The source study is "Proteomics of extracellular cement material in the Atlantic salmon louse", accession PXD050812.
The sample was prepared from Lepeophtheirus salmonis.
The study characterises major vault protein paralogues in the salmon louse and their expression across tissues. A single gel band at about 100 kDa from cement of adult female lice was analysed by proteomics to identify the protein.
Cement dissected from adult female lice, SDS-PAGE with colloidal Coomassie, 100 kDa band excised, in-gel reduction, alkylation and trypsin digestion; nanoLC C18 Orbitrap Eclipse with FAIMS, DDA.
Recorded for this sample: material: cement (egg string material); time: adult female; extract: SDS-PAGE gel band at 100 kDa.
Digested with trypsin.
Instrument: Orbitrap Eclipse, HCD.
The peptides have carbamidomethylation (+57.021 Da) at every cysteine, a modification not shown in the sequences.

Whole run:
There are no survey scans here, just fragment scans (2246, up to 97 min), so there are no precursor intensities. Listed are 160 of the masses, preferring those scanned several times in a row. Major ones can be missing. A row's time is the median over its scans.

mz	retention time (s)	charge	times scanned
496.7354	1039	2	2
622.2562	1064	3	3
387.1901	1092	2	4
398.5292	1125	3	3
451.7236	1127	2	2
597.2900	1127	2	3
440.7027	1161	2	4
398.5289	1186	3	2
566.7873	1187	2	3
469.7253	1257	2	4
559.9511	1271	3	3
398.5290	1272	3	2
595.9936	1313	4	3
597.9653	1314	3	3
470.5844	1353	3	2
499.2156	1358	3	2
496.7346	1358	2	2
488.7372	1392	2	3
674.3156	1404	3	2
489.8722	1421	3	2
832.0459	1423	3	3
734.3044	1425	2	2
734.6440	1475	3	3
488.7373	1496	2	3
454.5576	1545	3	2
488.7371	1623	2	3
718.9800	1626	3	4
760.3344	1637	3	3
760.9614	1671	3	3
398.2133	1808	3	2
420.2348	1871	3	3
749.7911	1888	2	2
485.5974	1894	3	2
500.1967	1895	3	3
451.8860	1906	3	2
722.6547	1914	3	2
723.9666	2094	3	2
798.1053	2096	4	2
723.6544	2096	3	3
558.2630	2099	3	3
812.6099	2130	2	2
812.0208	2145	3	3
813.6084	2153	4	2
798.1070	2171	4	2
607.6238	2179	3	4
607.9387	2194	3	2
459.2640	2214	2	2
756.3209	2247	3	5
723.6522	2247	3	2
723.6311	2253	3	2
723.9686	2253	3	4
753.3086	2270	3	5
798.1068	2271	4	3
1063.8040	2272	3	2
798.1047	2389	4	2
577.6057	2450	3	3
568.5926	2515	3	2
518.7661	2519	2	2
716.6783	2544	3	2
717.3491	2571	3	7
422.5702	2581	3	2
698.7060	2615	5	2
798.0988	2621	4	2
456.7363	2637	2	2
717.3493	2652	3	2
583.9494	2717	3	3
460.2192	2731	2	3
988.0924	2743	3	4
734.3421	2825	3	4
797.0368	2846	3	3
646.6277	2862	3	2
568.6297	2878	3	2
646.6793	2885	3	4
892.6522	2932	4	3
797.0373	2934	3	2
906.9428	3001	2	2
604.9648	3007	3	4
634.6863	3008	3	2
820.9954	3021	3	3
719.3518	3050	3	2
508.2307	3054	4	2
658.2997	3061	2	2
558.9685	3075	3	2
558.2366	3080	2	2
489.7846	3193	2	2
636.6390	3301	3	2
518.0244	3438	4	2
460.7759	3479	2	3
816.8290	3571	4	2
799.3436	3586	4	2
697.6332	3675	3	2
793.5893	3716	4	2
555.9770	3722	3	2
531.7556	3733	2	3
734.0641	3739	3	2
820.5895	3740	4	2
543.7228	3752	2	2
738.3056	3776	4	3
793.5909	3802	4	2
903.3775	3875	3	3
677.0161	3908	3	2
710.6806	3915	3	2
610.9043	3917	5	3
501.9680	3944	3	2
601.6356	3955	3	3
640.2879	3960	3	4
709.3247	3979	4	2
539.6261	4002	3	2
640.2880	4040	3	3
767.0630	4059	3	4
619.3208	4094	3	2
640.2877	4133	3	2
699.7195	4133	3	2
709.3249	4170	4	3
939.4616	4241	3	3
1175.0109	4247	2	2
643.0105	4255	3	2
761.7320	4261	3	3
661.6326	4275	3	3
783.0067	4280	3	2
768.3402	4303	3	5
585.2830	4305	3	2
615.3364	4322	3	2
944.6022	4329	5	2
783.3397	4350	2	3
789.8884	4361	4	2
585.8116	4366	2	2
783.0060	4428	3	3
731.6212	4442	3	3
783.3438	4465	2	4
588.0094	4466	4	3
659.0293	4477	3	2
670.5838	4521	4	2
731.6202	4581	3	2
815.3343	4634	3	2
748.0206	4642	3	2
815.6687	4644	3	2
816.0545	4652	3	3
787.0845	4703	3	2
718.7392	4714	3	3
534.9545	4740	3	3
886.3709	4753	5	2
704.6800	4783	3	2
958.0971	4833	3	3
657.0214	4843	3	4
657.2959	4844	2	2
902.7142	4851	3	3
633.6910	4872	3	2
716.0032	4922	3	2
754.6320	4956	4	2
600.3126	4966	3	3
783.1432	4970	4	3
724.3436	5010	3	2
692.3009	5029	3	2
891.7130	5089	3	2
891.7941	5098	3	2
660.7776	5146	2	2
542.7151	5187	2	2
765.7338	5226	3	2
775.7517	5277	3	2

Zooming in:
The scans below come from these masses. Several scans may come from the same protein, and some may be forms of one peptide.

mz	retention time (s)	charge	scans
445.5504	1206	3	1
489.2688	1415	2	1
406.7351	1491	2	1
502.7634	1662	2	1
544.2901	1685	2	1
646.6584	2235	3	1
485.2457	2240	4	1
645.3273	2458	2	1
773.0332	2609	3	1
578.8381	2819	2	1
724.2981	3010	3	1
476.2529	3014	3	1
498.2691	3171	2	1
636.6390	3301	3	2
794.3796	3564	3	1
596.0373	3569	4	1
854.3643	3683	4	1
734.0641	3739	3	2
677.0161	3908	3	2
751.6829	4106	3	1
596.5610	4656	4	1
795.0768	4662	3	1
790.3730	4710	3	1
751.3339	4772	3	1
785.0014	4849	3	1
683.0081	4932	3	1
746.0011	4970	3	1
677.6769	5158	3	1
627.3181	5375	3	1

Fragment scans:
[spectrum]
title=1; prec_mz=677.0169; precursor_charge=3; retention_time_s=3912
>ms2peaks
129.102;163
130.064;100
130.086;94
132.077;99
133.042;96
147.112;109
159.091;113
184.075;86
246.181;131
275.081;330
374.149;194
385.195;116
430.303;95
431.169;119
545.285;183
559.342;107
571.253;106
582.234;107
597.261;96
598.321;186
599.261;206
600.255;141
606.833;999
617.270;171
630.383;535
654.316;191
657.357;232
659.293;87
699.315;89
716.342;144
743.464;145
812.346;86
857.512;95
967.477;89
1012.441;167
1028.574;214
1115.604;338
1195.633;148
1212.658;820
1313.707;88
Best match: NCVGSVVTPSGNNIAEALVK, 99%
Fragment annotation:
y1-H2O 129.102
y1-NH3 130.086
immonium C(cam) 133.042
y1 147.112
y2 246.181
b2 275.081
b3 374.149
y4 430.303
b4 431.169
y5 559.342
y12-NH3^2 598.321
b6-H2O 599.261
y12^2 606.833
b6 617.270
y6 630.383
y13^2 657.357
b7-NH3 699.315
b7 716.342
y7 743.464
y8 857.512
y10 1028.574
y11 1115.604
y12-NH3 1195.633
y12 1212.658
y13 1313.707

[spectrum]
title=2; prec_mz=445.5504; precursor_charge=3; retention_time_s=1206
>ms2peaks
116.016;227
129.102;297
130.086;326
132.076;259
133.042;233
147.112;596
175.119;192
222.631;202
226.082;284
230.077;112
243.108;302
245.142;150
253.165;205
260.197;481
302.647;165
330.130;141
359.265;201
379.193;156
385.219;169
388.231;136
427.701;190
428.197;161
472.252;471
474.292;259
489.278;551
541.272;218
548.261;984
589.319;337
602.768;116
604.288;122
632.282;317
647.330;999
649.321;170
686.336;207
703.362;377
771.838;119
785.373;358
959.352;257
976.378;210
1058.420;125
Best match: IRDSCNDDVLK, 99%
Fragment annotation:
y1-H2O 129.102
y1-NH3 130.086
immonium C(cam) 133.042
y1 147.112
int. ND 230.077
b2-NH3 253.165
y2 260.197
int. DDV 330.130
y3 359.265
b3 385.219
b4 472.252
y4 474.292
y5 589.319
y10-NH3^2 602.768
a5 604.288
b5 632.282
y6-NH3 686.336
y6 703.362
b8-NH3 959.352
b8 976.378
b9-NH3 1058.420

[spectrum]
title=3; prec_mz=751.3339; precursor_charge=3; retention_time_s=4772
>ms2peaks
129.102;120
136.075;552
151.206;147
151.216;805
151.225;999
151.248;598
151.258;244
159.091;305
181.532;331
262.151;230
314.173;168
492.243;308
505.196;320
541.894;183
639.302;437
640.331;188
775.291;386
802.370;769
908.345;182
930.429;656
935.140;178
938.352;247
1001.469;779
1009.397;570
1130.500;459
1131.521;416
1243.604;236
Best match: M(ox)DPAASDAYALEAQYFTESR, 98%
Fragment annotation:
immonium Y 136.075
y2 262.151
int. ALE 314.173
y4 492.243
y5 639.302
b8 775.291
y6 802.370
y7 930.429
b9 938.352
y8 1001.469
b10 1009.397
y9 1130.500
y10 1243.604

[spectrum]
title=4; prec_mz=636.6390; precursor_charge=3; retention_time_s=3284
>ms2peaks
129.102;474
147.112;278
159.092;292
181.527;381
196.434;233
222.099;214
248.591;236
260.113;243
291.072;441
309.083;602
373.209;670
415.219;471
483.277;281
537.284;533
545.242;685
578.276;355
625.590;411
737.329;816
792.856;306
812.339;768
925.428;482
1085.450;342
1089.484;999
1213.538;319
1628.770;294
Best match: VTVDYIQPENNDFPEK, 90%
Fragment annotation:
y1-H2O 129.102
y1 147.112
y3 373.209
b4 415.219
y9^2 545.242
b5 578.276
y9 1089.484

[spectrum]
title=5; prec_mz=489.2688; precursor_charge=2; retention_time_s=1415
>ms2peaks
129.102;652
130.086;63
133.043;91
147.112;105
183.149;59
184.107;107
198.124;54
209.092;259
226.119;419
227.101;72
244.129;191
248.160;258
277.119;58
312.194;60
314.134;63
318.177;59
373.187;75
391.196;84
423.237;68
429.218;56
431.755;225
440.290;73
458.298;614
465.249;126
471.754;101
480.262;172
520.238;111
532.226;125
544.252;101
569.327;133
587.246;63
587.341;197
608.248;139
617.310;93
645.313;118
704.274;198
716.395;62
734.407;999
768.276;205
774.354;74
Best match: DKFEPLTK, 99%
Fragment annotation:
y1-H2O 129.102
y1-NH3 130.086
y1 147.112
b2-H2O 226.119
b2-NH3 227.101
b2 244.129
y2 248.160
int. FE 277.119
int. PLT 312.194
b3-H2O 373.187
b3 391.196
y7-NH3^2 423.237
y7^2 431.755
y4-H2O 440.290
y4 458.298
parent-H2O^2 480.262
b4 520.238
y5-H2O 569.327
y5 587.341
y6-H2O 716.395
y6 734.407

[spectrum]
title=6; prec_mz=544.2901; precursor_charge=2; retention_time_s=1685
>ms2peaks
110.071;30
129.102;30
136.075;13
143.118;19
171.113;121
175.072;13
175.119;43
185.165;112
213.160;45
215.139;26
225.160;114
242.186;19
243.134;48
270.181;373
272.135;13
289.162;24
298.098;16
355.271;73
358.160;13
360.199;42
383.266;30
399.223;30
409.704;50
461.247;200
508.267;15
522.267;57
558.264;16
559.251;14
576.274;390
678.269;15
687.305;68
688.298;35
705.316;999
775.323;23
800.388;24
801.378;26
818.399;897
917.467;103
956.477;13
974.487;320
Best match: LGVIEDTANR, 99%
Fragment annotation:
a2 143.118
b2 171.113
y1 175.119
int. VI-CO 185.165
int. VI 213.160
int. IE-CO 215.139
a3 242.186
int. IE 243.134
b3 270.181
y2-NH3 272.135
y2 289.162
a4 355.271
int. IED 358.160
y3 360.199
b4 383.266
int. GVIE 399.223
y7^2 409.704
y4 461.247
y5-H2O 558.264
y5-NH3 559.251
y5 576.274
y6-H2O 687.305
y6 705.316
y7-H2O 800.388
y7-NH3 801.378
y7 818.399
y8 917.467
y9-H2O 956.477
y9 974.487

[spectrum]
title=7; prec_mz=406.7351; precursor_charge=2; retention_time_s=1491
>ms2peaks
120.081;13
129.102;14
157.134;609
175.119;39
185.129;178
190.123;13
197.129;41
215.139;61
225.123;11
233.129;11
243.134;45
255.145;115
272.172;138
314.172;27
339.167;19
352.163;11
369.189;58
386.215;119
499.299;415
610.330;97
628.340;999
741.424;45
Best match: ALEINPR, 99%
Fragment annotation:
a2 157.134
y1 175.119
b2 185.129
int. LE-CO 215.139
int. LE-H2O 225.123
int. LE 243.134
y2-NH3 255.145
y2 272.172
b3 314.172
y3-NH3 369.189
y3 386.215
y4 499.299
y5-H2O 610.330
y5 628.340
y6 741.424

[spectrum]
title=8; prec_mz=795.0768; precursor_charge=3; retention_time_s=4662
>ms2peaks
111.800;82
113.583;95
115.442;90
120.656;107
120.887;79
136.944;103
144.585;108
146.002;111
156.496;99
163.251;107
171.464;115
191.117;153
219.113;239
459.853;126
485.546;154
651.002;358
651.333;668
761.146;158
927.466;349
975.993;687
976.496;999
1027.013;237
Best match: AFITPPGSDTFHHVTLMLSGVR, 60%
Fragment annotation:
a2 191.117
b2 219.113
y17^2 927.466
y18^2 975.993
y18^2 iso1 976.496
b19^2 1027.013

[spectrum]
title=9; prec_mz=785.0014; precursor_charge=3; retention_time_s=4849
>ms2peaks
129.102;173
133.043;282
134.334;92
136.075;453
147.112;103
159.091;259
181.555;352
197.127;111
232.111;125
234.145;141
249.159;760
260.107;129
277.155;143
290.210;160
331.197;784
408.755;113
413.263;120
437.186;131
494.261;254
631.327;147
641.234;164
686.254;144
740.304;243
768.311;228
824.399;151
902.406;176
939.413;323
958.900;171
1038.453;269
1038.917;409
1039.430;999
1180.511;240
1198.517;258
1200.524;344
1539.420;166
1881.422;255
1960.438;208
Best match: none found
Several fragments fit a peptide of similar m/z: YICDSEGNVICVDGWSYPSK, 3+, precursor 783.68. Ions: y1 147.112, y2 234.145, b2 277.155, y3 331.197, b3 437.186, y4 494.261, y7 824.399, y10 1198.517

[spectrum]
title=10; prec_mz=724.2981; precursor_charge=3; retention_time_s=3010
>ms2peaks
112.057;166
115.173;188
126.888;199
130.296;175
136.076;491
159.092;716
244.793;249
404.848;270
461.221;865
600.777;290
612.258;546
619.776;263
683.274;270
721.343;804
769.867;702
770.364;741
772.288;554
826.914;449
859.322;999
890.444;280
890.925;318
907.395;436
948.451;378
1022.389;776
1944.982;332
Best match: QNRASCGACM(ox)QCNRPGCK, 50%; QNRASCGACMQCNRP(ox)GCK, 5%
The fragments leave the site open.
Fragment annotation for the leading candidate:
y4 461.221

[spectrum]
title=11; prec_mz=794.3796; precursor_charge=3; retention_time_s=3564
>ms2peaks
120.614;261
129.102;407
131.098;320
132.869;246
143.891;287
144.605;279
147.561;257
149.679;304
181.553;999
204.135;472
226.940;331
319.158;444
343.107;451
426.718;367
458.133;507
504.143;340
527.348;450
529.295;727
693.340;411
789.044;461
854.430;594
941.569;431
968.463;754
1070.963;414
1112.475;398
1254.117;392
Best match: KIDDEKYTSFWNEYSTNIK, 60%
Fragment annotation:
y1-H2O 129.102
y7 854.430
y8 968.463

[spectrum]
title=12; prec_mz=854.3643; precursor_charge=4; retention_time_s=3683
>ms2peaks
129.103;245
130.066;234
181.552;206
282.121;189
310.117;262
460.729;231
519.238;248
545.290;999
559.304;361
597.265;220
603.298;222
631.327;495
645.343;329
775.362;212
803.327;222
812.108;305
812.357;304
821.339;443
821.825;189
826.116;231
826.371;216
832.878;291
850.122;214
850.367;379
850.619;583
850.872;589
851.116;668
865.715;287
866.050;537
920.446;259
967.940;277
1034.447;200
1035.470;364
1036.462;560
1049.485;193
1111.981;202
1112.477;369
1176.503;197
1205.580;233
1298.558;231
Best match: no peptide assigned

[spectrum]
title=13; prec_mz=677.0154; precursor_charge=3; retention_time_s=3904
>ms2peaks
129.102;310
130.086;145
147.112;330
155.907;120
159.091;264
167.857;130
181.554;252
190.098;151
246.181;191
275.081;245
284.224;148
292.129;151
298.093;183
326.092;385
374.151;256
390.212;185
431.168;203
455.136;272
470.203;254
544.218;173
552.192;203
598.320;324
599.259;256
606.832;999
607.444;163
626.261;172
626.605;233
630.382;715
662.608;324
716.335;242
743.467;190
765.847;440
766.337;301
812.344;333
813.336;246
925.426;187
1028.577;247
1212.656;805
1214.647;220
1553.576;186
The same precursor as scan 1 and at about the same time. Shared peaks include that scan's b7, y1, y2, y6, y7, y10, y12 and y12^2.
Best match: NCVGSVVTPSGNNIAEALVK, 99%
Fragment annotation:
y1-H2O 129.102
y1-NH3 130.086
y1 147.112
y2 246.181
b2 275.081
b3 374.151
b4 431.168
y12-NH3^2 598.320
b6-H2O 599.259
y12^2 606.832
y6 630.382
b7 716.335
y7 743.467
y10 1028.577
y12 1212.656

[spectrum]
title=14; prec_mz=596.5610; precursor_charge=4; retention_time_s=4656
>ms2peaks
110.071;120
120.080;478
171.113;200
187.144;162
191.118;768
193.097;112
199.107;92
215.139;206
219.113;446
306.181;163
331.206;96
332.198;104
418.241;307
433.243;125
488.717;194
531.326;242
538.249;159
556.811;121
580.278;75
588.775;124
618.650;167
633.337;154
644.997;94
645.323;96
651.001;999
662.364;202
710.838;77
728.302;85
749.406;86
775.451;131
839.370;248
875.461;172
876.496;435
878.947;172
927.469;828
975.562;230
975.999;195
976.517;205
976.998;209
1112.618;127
Best match: AFITPPGSDTFHHVTLMLSGVR, 99%
Fragment annotation:
immonium H 110.071
immonium F 120.080
int. TP-CO 171.113
int. IT-CO 187.144
a2 191.118
int. TP 199.107
int. IT 215.139
b2 219.113
y3 331.206
b3 332.198
y4 418.241
b4 433.243
y5 531.326
y10^2 556.811
y17^3 618.650
y18^3 651.001
y6 662.364
y13^2 749.406
y7 775.451
y8 876.496
y16^2 878.947
y17^2 927.469
y9 975.562
y18^2 975.999
y10 1112.618

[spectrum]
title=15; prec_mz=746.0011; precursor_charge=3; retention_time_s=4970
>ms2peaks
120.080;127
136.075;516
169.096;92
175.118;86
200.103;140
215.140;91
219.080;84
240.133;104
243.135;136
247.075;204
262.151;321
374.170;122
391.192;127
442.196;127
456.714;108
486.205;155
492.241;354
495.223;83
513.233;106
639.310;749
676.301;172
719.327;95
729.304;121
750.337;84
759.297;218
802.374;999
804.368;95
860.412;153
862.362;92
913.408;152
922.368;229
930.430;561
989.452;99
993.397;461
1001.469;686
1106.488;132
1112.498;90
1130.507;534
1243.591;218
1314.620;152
Relative to scan 3, this peptide measures about 16.00 Da lighter. Shared peaks include that scan's y2, y4, y5, y6, y7, y8, y9 and y10. Moved by the same mass: scan 3's b8 to 759.297, b9 to 922.368, b10 to 993.397.
Best match: MDPAASDAYALEAQYFTESR, 99%
Fragment annotation:
immonium F 120.080
immonium Y 136.075
int. PA 169.096
y1 175.118
int. AQ 200.103
int. LE-CO 215.140
a2 219.080
int. PAA 240.133
int. LE 243.135
b2 247.075
y2 262.151
y3-NH3 374.170
y3 391.192
int. PAASD 442.196
y7-H2O^2 456.714
b5 486.205
y4 492.241
int. PAASDA 513.233
y5 639.310
b8 759.297
y6 802.374
y7-NH3 913.408
b9 922.368
y7 930.430
b10 993.397
y8 1001.469
b11 1106.488
y9-H2O 1112.498
y9 1130.507
y10 1243.591
y11 1314.620

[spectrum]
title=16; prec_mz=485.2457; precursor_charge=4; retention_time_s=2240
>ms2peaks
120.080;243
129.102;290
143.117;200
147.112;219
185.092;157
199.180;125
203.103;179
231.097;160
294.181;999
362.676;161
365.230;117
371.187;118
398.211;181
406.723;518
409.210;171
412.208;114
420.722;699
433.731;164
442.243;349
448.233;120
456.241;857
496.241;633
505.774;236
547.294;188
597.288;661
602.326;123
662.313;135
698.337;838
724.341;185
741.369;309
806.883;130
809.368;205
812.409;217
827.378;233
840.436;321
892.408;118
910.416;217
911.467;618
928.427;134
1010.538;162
Best match: KVHFDNVAVTETTSDFK, 99%
Fragment annotation:
immonium F 120.080
y1-H2O 129.102
y1 147.112
int. TT-H2O 185.092
int. TT 203.103
int. TE 231.097
y2 294.181
b6-NH3^2 362.676
b3 365.230
b6^2 371.187
y3 409.210
b7-NH3^2 412.208
b7^2 420.722
b8^2 456.241
y4 496.241
b9^2 505.774
b10-H2O^2 547.294
y5 597.288
y6 698.337
b6-NH3 724.341
b6 741.369
y7-H2O 809.368
y7 827.378
b7 840.436
y8-H2O 910.416
b8 911.467
y8 928.427
b9 1010.538

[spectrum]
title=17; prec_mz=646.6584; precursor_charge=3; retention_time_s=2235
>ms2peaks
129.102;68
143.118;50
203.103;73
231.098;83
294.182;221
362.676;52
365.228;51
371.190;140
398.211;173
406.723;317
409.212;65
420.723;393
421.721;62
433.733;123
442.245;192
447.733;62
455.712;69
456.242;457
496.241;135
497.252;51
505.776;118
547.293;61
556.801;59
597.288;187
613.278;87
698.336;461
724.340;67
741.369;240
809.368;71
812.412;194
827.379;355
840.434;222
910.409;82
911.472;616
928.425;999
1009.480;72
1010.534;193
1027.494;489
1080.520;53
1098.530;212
Same neutral mass as scan 16, in a different charge state and at about the same time. Shared peaks include scan 16's b9^2, y2, y3, y4, y5, y6, y7 and y8.
Best match: KVHFDNVAVTETTSDFK, 99%
Fragment annotation:
y1-H2O 129.102
int. TT 203.103
int. TE 231.098
y2 294.182
b6-NH3^2 362.676
b3 365.228
b6^2 371.190
y3 409.212
b7^2 420.723
b8-NH3^2 447.733
y8-H2O^2 455.712
b8^2 456.242
y4 496.241
b9^2 505.776
b10-H2O^2 547.293
y5 597.288
y6 698.336
b6-NH3 724.340
b6 741.369
y7-H2O 809.368
y7 827.379
b7 840.434
y8-H2O 910.409
b8 911.472
y8 928.425
y9-H2O 1009.480
b9 1010.534
y9 1027.494
y10-H2O 1080.520
y10 1098.530

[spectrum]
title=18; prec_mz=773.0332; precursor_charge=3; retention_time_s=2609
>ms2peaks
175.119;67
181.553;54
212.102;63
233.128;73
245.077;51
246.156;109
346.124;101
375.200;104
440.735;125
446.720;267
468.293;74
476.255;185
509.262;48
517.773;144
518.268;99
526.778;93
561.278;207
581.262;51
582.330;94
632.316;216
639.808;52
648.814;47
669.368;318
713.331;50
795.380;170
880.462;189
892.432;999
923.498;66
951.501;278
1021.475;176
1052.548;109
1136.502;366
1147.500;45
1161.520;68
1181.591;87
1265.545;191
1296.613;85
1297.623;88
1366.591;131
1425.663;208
Best match: RPTINSPNATEDEPYAWEAR, 99%
Fragment annotation:
y1 175.119
int. PN 212.102
int. ED 245.077
y2 246.156
int. TED 346.124
y3 375.200
b8^2 440.735
y7^2 446.720
b4 468.293
b9^2 476.255
b10-H2O^2 517.773
b10-NH3^2 518.268
b10^2 526.778
y4 561.278
b5 582.330
y5 632.316
b12-H2O^2 639.808
b12^2 648.814
b6 669.368
b13^2 713.331
y6 795.380
b8 880.462
y7 892.432
b9 951.501
y8 1021.475
b10 1052.548
y9 1136.502
b11 1181.591
y10 1265.545
b12 1296.613
b12 iso1 1297.623
y11 1366.591
b13 1425.663

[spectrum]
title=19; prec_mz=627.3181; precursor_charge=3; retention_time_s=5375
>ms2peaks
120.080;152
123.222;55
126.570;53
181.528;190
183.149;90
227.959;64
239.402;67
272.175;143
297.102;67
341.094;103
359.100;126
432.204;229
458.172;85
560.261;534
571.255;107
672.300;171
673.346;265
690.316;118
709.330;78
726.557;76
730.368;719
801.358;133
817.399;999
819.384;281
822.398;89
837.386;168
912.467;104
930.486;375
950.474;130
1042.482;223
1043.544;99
Best match: ESCVITFLLSGIQCPR, 99%
Fragment annotation:
immonium F 120.080
y2 272.175
b3-H2O 359.100
y3 432.204
b4-H2O 458.172
y4 560.261
b5-H2O 571.255
b6-H2O 672.300
y5 673.346
b6 690.316
y6 730.368
y7 817.399
b7-H2O 819.384
b7 837.386
y8-H2O 912.467
y8 930.486
b8 950.474

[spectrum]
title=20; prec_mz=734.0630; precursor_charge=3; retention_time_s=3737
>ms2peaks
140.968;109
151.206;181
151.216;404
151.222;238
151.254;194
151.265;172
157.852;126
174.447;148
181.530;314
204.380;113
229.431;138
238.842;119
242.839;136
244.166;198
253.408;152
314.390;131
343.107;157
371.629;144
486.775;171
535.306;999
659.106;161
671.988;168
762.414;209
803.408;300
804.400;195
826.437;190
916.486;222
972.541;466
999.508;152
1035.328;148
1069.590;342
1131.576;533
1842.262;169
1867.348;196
Best match: QLREEFITNPPLAGVYQPK, 90%
Fragment annotation:
y2 244.166
y9^2 486.775
y10^2 535.306
y7 762.414
b6 803.408
b7 916.486
y9 972.541
b8-H2O 999.508
y10 1069.590
b9 1131.576

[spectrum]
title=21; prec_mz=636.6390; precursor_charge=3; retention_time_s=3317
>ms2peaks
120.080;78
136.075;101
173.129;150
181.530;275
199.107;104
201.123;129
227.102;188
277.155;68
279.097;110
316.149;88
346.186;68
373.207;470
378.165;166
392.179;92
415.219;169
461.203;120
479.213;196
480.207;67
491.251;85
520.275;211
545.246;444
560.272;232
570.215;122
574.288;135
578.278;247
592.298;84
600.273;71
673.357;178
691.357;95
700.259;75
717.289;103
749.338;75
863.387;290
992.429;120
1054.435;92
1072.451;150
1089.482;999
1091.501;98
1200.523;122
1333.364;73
Same precursor as scan 4. Shared peaks include that scan's b4, b5, y3, y9 and y9^2.
Best match: VTVDYIQPENNDFPEK, 99%
Fragment annotation:
immonium F 120.080
immonium Y 136.075
a2 173.129
int. PE-CO 199.107
b2 201.123
int. PE 227.102
int. YI 277.155
int. DY 279.097
int. TVD 316.149
y3 373.207
int. VDY 378.165
int. DYI 392.179
b4 415.219
int. TVDY 479.213
int. VDYI 491.251
y4 520.275
y9^2 545.246
b5-H2O 560.272
int. PENND 570.215
b5 578.278
y10-H2O^2 600.273
b6-H2O 673.357
b6 691.357
y6 749.338
y7 863.387
y8 992.429
y9-NH3 1072.451
y9 1089.482
y10-NH3 1200.523

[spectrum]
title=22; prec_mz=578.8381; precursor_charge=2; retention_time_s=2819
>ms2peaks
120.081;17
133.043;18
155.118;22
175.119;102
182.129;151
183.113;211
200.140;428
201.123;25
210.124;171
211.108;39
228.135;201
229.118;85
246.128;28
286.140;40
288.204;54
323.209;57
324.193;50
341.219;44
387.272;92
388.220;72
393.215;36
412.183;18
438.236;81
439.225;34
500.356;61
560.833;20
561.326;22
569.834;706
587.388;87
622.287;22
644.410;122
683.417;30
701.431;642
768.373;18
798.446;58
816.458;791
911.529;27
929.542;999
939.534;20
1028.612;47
Best match: QVLDGGSIVIR, 99%
Fragment annotation:
y1 175.119
int. SI-H2O 183.113
a2 200.140
int. SI 201.123
b2-H2O 210.124
b2-NH3 211.108
b2 228.135
int. LD 229.118
int. LDG 286.140
y2 288.204
b3-H2O 323.209
b3-NH3 324.193
b3 341.219
y3 387.272
b4-H2O 438.236
y4 500.356
parent-H2O^2 569.834
y5 587.388
y6 644.410
y7-H2O 683.417
y7 701.431
y8-H2O 798.446
y8 816.458
y9-H2O 911.529
y9 929.542
y10 1028.612

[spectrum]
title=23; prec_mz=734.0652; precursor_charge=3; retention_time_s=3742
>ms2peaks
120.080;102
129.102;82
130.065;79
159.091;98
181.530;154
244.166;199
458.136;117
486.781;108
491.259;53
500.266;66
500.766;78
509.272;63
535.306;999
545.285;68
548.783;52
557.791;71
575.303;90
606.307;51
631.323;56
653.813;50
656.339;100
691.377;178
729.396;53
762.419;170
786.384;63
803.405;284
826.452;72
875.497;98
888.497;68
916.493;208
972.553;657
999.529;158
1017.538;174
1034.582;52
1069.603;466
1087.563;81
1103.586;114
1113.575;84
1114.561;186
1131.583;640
Same precursor as scan 20 and at about the same time. Shared peaks include that scan's b7, b9, y2, y7, y9, y9^2, y10 and y10^2.
Best match: QLREEFITNPPLAGVYQPK, 99%
Fragment annotation:
immonium F 120.080
y1-H2O 129.102
y2 244.166
y9^2 486.781
b8-H2O^2 500.266
b8-NH3^2 500.766
b8^2 509.272
y10^2 535.306
b10-NH3^2 606.307
b5 656.339
y6 691.377
y7 762.419
b6-NH3 786.384
b6 803.405
y8 875.497
a7 888.497
b7 916.493
y9 972.553
b8-H2O 999.529
b8 1017.538
y10 1069.603
a9 1103.586
b9-H2O 1113.575
b9-NH3 1114.561
b9 1131.583

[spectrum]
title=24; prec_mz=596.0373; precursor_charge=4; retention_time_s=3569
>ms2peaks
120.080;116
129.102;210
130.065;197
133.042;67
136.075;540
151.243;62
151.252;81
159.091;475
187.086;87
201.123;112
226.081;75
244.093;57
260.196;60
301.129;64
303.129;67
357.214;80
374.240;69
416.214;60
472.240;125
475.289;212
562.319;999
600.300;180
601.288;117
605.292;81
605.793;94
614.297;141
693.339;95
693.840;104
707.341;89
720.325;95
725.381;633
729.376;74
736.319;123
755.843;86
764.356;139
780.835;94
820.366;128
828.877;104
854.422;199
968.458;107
Best match: KIDDEKYTSFWNEYSTNIK, 99%
Fragment annotation:
immonium F 120.080
y1-H2O 129.102
immonium Y 136.075
immonium W 159.091
int. NE-H2O 226.081
int. NE 244.093
y2 260.196
int. WN 301.129
int. STN 303.129
b3 357.214
y3 374.240
int. STNI 416.214
b4 472.240
y4 475.289
y5 562.319
b5 601.288
b10-H2O^2 605.292
b10-NH3^2 605.793
b10^2 614.297
b11^2 707.341
y6 725.381
b6 729.376
b12-NH3^2 755.843
b12^2 764.356
b13-NH3^2 820.366
b13^2 828.877
y7 854.422
y8 968.458

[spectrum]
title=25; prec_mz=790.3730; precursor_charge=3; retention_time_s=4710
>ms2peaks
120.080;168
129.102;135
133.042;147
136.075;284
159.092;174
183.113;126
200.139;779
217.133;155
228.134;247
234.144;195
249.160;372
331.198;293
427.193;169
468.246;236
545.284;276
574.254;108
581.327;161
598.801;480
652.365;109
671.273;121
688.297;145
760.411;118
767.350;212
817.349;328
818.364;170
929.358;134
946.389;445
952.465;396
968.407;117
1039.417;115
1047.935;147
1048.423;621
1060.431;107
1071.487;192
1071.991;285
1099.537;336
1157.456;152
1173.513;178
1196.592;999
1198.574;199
Best match: NLPGSGQFNEEPFGNEALSFSK, 90%
Fragment annotation:
immonium F 120.080
y1-H2O 129.102
a2 200.139
b2 228.134
y2 234.144
int. PGSGQ 427.193
y4 468.246
y5 581.327
y11^2 598.801
y6 652.365
y9 952.465
y20^2 1071.487
y20^2 iso1 1071.991
y10 1099.537
b11 1173.513
y11 1196.592

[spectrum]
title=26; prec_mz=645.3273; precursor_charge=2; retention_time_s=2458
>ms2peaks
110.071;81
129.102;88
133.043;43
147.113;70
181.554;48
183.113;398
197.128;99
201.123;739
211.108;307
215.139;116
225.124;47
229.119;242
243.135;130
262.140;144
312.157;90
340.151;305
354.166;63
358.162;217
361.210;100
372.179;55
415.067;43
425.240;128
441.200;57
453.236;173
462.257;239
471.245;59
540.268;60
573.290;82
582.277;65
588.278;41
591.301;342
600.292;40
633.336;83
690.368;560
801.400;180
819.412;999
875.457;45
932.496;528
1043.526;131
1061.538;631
Best match: EVEIEVETVDK, 99%
Fragment annotation:
y1-H2O 129.102
y1 147.113
a2 201.123
b2-H2O 211.108
int. EI-CO 215.139
int. EI-H2O 225.124
b2 229.119
int. EI 243.135
y2 262.140
b3-H2O 340.151
int. EIE-H2O 354.166
b3 358.162
y3 361.210
int. EIE 372.179
b4-H2O 453.236
y4 462.257
b4 471.245
y5-H2O 573.290
b5-H2O 582.277
y5 591.301
b5 600.292
y6 690.368
y7-H2O 801.400
y7 819.412
y8 932.496
y9-H2O 1043.526
y9 1061.538

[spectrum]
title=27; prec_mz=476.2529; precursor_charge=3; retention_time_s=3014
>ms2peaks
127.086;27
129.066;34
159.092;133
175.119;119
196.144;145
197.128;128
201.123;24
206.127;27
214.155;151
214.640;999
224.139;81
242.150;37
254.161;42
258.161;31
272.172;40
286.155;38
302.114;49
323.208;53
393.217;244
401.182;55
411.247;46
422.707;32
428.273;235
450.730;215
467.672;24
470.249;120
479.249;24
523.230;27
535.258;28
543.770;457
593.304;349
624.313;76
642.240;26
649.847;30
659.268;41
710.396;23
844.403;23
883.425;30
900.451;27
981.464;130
Best match: QIVWDLEDPRR, 99%
Fragment annotation:
immonium W 159.092
y1 175.119
y3-NH3^2 206.127
a2 214.155
y3^2 214.640
b2-H2O 224.139
b2 242.150
int. PR 254.161
int. VW-CO 258.161
int. VW 286.155
int. WD 302.114
b3-H2O 323.208
y6^2 393.217
int. VWD 401.182
y3-NH3 411.247
y3 428.273
y7^2 450.730
parent-H2O^3 470.249
y8-NH3^2 535.258
y8^2 543.770
y9^2 593.304
b5-H2O 624.313
y10^2 649.847
y7-NH3 883.425
y7 900.451
b8-H2O 981.464

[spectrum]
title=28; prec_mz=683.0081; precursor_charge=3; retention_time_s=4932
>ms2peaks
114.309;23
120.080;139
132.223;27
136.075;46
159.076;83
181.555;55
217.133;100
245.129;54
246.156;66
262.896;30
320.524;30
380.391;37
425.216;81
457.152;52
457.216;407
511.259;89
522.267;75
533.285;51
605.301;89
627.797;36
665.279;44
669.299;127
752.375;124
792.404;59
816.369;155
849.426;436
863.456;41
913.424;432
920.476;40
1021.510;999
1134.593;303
Best match: TGAFRPLYDIPFM(ox)FEAR, 99%
Fragment annotation:
immonium F 120.080
immonium Y 136.075
b2 159.076
int. PF-CO 217.133
int. PF 245.129
y2 246.156
y7-CH4SO^2 425.216
y7^2 457.216
b9^2 511.259
y4 522.267
b5 533.285
y5-CH4SO 605.301
y5 669.299
y6-CH4SO 752.375
y6 816.369
y7-CH4SO 849.426
y7 913.424
b9 1021.510
b10 1134.593

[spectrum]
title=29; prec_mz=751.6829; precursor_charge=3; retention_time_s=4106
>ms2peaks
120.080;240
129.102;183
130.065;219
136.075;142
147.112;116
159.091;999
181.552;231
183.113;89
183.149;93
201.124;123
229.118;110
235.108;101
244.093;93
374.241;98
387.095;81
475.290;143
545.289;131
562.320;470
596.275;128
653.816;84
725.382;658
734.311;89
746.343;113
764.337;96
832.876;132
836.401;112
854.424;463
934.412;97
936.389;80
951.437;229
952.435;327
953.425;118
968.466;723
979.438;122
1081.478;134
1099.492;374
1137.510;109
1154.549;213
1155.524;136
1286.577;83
Against scan 24, this peptide measures about 128.09 Da lighter. Shared peaks include that scan's y3, y4, y5, y6, y7 and y8. Moved by the same mass: that scan's b3 to 229.118 (b2 here).
Best match: IDDEKYTSFWNEYSTNIK, 99%
Fragment annotation:
immonium F 120.080
y1-H2O 129.102
immonium Y 136.075
y1 147.112
immonium W 159.091
a2 201.124
b2 229.118
int. SF 235.108
int. NE 244.093
y3 374.241
y4 475.290
y5-NH3 545.289
y5 562.320
y6 725.382
b6-H2O 746.343
b6 764.337
y7 854.424
b8-H2O 934.412
y8-NH3 951.437
b8 952.435
y8 968.466
b9-H2O 1081.478
b9 1099.492
y9-NH3 1137.510
y9 1154.549

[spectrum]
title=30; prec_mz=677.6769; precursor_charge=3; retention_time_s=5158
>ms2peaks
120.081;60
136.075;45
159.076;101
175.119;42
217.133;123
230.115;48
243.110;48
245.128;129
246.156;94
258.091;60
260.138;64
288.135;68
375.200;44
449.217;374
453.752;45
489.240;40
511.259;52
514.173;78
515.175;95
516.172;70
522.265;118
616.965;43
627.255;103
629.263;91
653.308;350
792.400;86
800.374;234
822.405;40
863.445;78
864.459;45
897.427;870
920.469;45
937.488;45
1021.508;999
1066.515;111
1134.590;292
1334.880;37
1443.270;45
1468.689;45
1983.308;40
Compared with scan 28, this peptide measures about 15.99 Da lighter. The peaks in common include that scan's b2, b9, b9^2, b10, y2 and y4. Shifted by that mass, divided by the ion's charge: that scan's y5 to 653.308, y6 to 800.374, y7 to 897.427, y7^2 to 449.217.
Best match: TGAFRPLYDIPFMFEAR, 99%
Fragment annotation:
immonium F 120.081
immonium Y 136.075
b2 159.076
y1 175.119
int. PF-CO 217.133
b3 230.115
int. PF 245.128
y2 246.156
y3 375.200
y7^2 449.217
b9^2 511.259
y4 522.265
y5 653.308
y6 800.374
y7 897.427
b9 1021.508
b10 1134.590

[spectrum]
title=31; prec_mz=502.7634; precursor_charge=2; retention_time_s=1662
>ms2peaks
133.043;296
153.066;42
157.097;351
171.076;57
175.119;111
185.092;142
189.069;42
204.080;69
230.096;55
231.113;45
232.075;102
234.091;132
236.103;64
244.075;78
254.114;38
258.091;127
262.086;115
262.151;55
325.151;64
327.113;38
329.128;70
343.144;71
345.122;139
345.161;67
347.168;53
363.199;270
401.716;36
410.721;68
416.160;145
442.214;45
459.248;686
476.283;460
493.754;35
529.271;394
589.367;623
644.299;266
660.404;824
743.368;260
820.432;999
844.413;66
Best match: SPCALITSR, 99%
Fragment annotation:
immonium C(cam) 133.043
a2 157.097
y1 175.119
b2 185.092
int. CA-CO 204.080
int. PC-CO 230.096
int. CA 232.075
int. PC 258.091
y2 262.151
b3-H2O 327.113
int. PCA 329.128
b3 345.122
int. CAL 345.161
y3 363.199
y7-H2O^2 401.716
y7^2 410.721
b4 416.160
int. PCAL 442.214
y8^2 459.248
y4 476.283
parent-H2O^2 493.754
y5 589.367
y6 660.404
y7 820.432

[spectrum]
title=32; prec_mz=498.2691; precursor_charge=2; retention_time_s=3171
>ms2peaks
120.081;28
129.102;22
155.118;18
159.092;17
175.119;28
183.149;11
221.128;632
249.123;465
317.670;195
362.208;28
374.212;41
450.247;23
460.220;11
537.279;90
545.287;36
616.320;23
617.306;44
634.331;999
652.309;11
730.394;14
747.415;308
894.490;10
Best match: TFLPSFQR, 99%
Fragment annotation:
immonium F 120.081
y1 175.119
a2 221.128
b2 249.123
y5^2 317.670
b3 362.208
y6^2 374.212
y3 450.247
int. PSFQ 460.220
y4 537.279
y5-H2O 616.320
y5-NH3 617.306
y5 634.331
y6-NH3 730.394
y6 747.415
y7 894.490

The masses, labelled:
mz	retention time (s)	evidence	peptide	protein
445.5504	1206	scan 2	IRDSCNDDVLK	Staphylococcal nuclease domain-containing protein 1 (A0A0K2U0R1)
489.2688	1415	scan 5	DKFEPLTK	Heat shock protein 83 (A0A0K2TUR0)
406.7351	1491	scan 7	ALEINPR	Heat shock protein 83 (A0A0K2TUR0)
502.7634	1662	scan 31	SPCALITSR	Heat shock protein 83 (A0A0K2TUR0)
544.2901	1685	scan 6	LGVIEDTANR	Heat shock protein 83 (A0A0K2TUR0)
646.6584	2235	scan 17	KVHFDNVAVTETTSDFK	Staphylococcal nuclease domain-containing protein 1 (A0A0K2U0R1)
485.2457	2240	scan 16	KVHFDNVAVTETTSDFK	Staphylococcal nuclease domain-containing protein 1 (A0A0K2U0R1)
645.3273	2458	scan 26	EVEIEVETVDK	Staphylococcal nuclease domain-containing protein 1 (A0A0K2U0R1)
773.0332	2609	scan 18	RPTINSPNATEDEPYAWEAR	Staphylococcal nuclease domain-containing protein 1 (A0A0K2U0R1)
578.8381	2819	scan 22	QVLDGGSIVIR	Staphylococcal nuclease domain-containing protein 1 (A0A0K2U0R1)
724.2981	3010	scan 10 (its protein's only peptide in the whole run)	QNRASCGACM(ox)QCNRPGCK (uncertain)	Protein AF-10 (A0A0K2UBT4), if the peptide is right (rests on one peptide)
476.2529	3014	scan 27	QIVWDLEDPRR	Staphylococcal nuclease domain-containing protein 1 (A0A0K2U0R1)
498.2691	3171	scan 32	TFLPSFQR	Staphylococcal nuclease domain-containing protein 1 (A0A0K2U0R1)
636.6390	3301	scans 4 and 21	VTVDYIQPENNDFPEK	Staphylococcal nuclease domain-containing protein 1 (A0A0K2U0R1)
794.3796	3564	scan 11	KIDDEKYTSFWNEYSTNIK (uncertain)	Heat shock protein 83 (A0A0K2TUR0), if the peptide is right
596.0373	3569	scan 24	KIDDEKYTSFWNEYSTNIK	Heat shock protein 83 (A0A0K2TUR0)
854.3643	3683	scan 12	no label	-
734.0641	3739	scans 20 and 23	QLREEFITNPPLAGVYQPK	Staphylococcal nuclease domain-containing protein 1 (A0A0K2U0R1)
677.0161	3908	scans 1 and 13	NCVGSVVTPSGNNIAEALVK	Staphylococcal nuclease domain-containing protein 1 (A0A0K2U0R1)
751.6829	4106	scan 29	IDDEKYTSFWNEYSTNIK	Heat shock protein 83 (A0A0K2TUR0)
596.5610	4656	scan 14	AFITPPGSDTFHHVTLMLSGVR	Staphylococcal nuclease domain-containing protein 1 (A0A0K2U0R1)
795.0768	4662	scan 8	AFITPPGSDTFHHVTLMLSGVR (uncertain)	Staphylococcal nuclease domain-containing protein 1 (A0A0K2U0R1), if the peptide is right
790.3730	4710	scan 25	NLPGSGQFNEEPFGNEALSFSK	Staphylococcal nuclease domain-containing protein 1 (A0A0K2U0R1)
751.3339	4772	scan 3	M(ox)DPAASDAYALEAQYFTESR	Staphylococcal nuclease domain-containing protein 1 (A0A0K2U0R1)
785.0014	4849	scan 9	no label	-
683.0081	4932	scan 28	TGAFRPLYDIPFM(ox)FEAR	Staphylococcal nuclease domain-containing protein 1 (A0A0K2U0R1)
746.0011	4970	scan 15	MDPAASDAYALEAQYFTESR	Staphylococcal nuclease domain-containing protein 1 (A0A0K2U0R1)
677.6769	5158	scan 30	TGAFRPLYDIPFMFEAR	Staphylococcal nuclease domain-containing protein 1 (A0A0K2U0R1)
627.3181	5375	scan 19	ESCVITFLLSGIQCPR	Staphylococcal nuclease domain-containing protein 1 (A0A0K2U0R1)

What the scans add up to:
- Scans 1, 2, 3, 4, 13, 14, 15, 16, 17, 18, 19, 20, 21, 22, 23, 25, 26, 27, 28, 30 and 32: 15 peptides of Staphylococcal nuclease domain-containing protein 1 (A0A0K2U0R1). These scans cover residues 19-29, 55-74, 128-138, 163-173, 198-219, 231-250, 267-286, 385-401, 415-430, 508-515, 539-554, 558-579, 586-596, 674-690 and 708-726 of its 903 residues. Scan 8 may belong here too.
- Scans 5, 6, 7, 24, 29 and 31: 6 peptides of Heat shock protein 83 (Dvir\GJ10398, A0A0K2TUR0). These scans cover residues 492-520, 629-636, 659-667 and 700-706 of its 801 residues. Scan 11 may belong here too.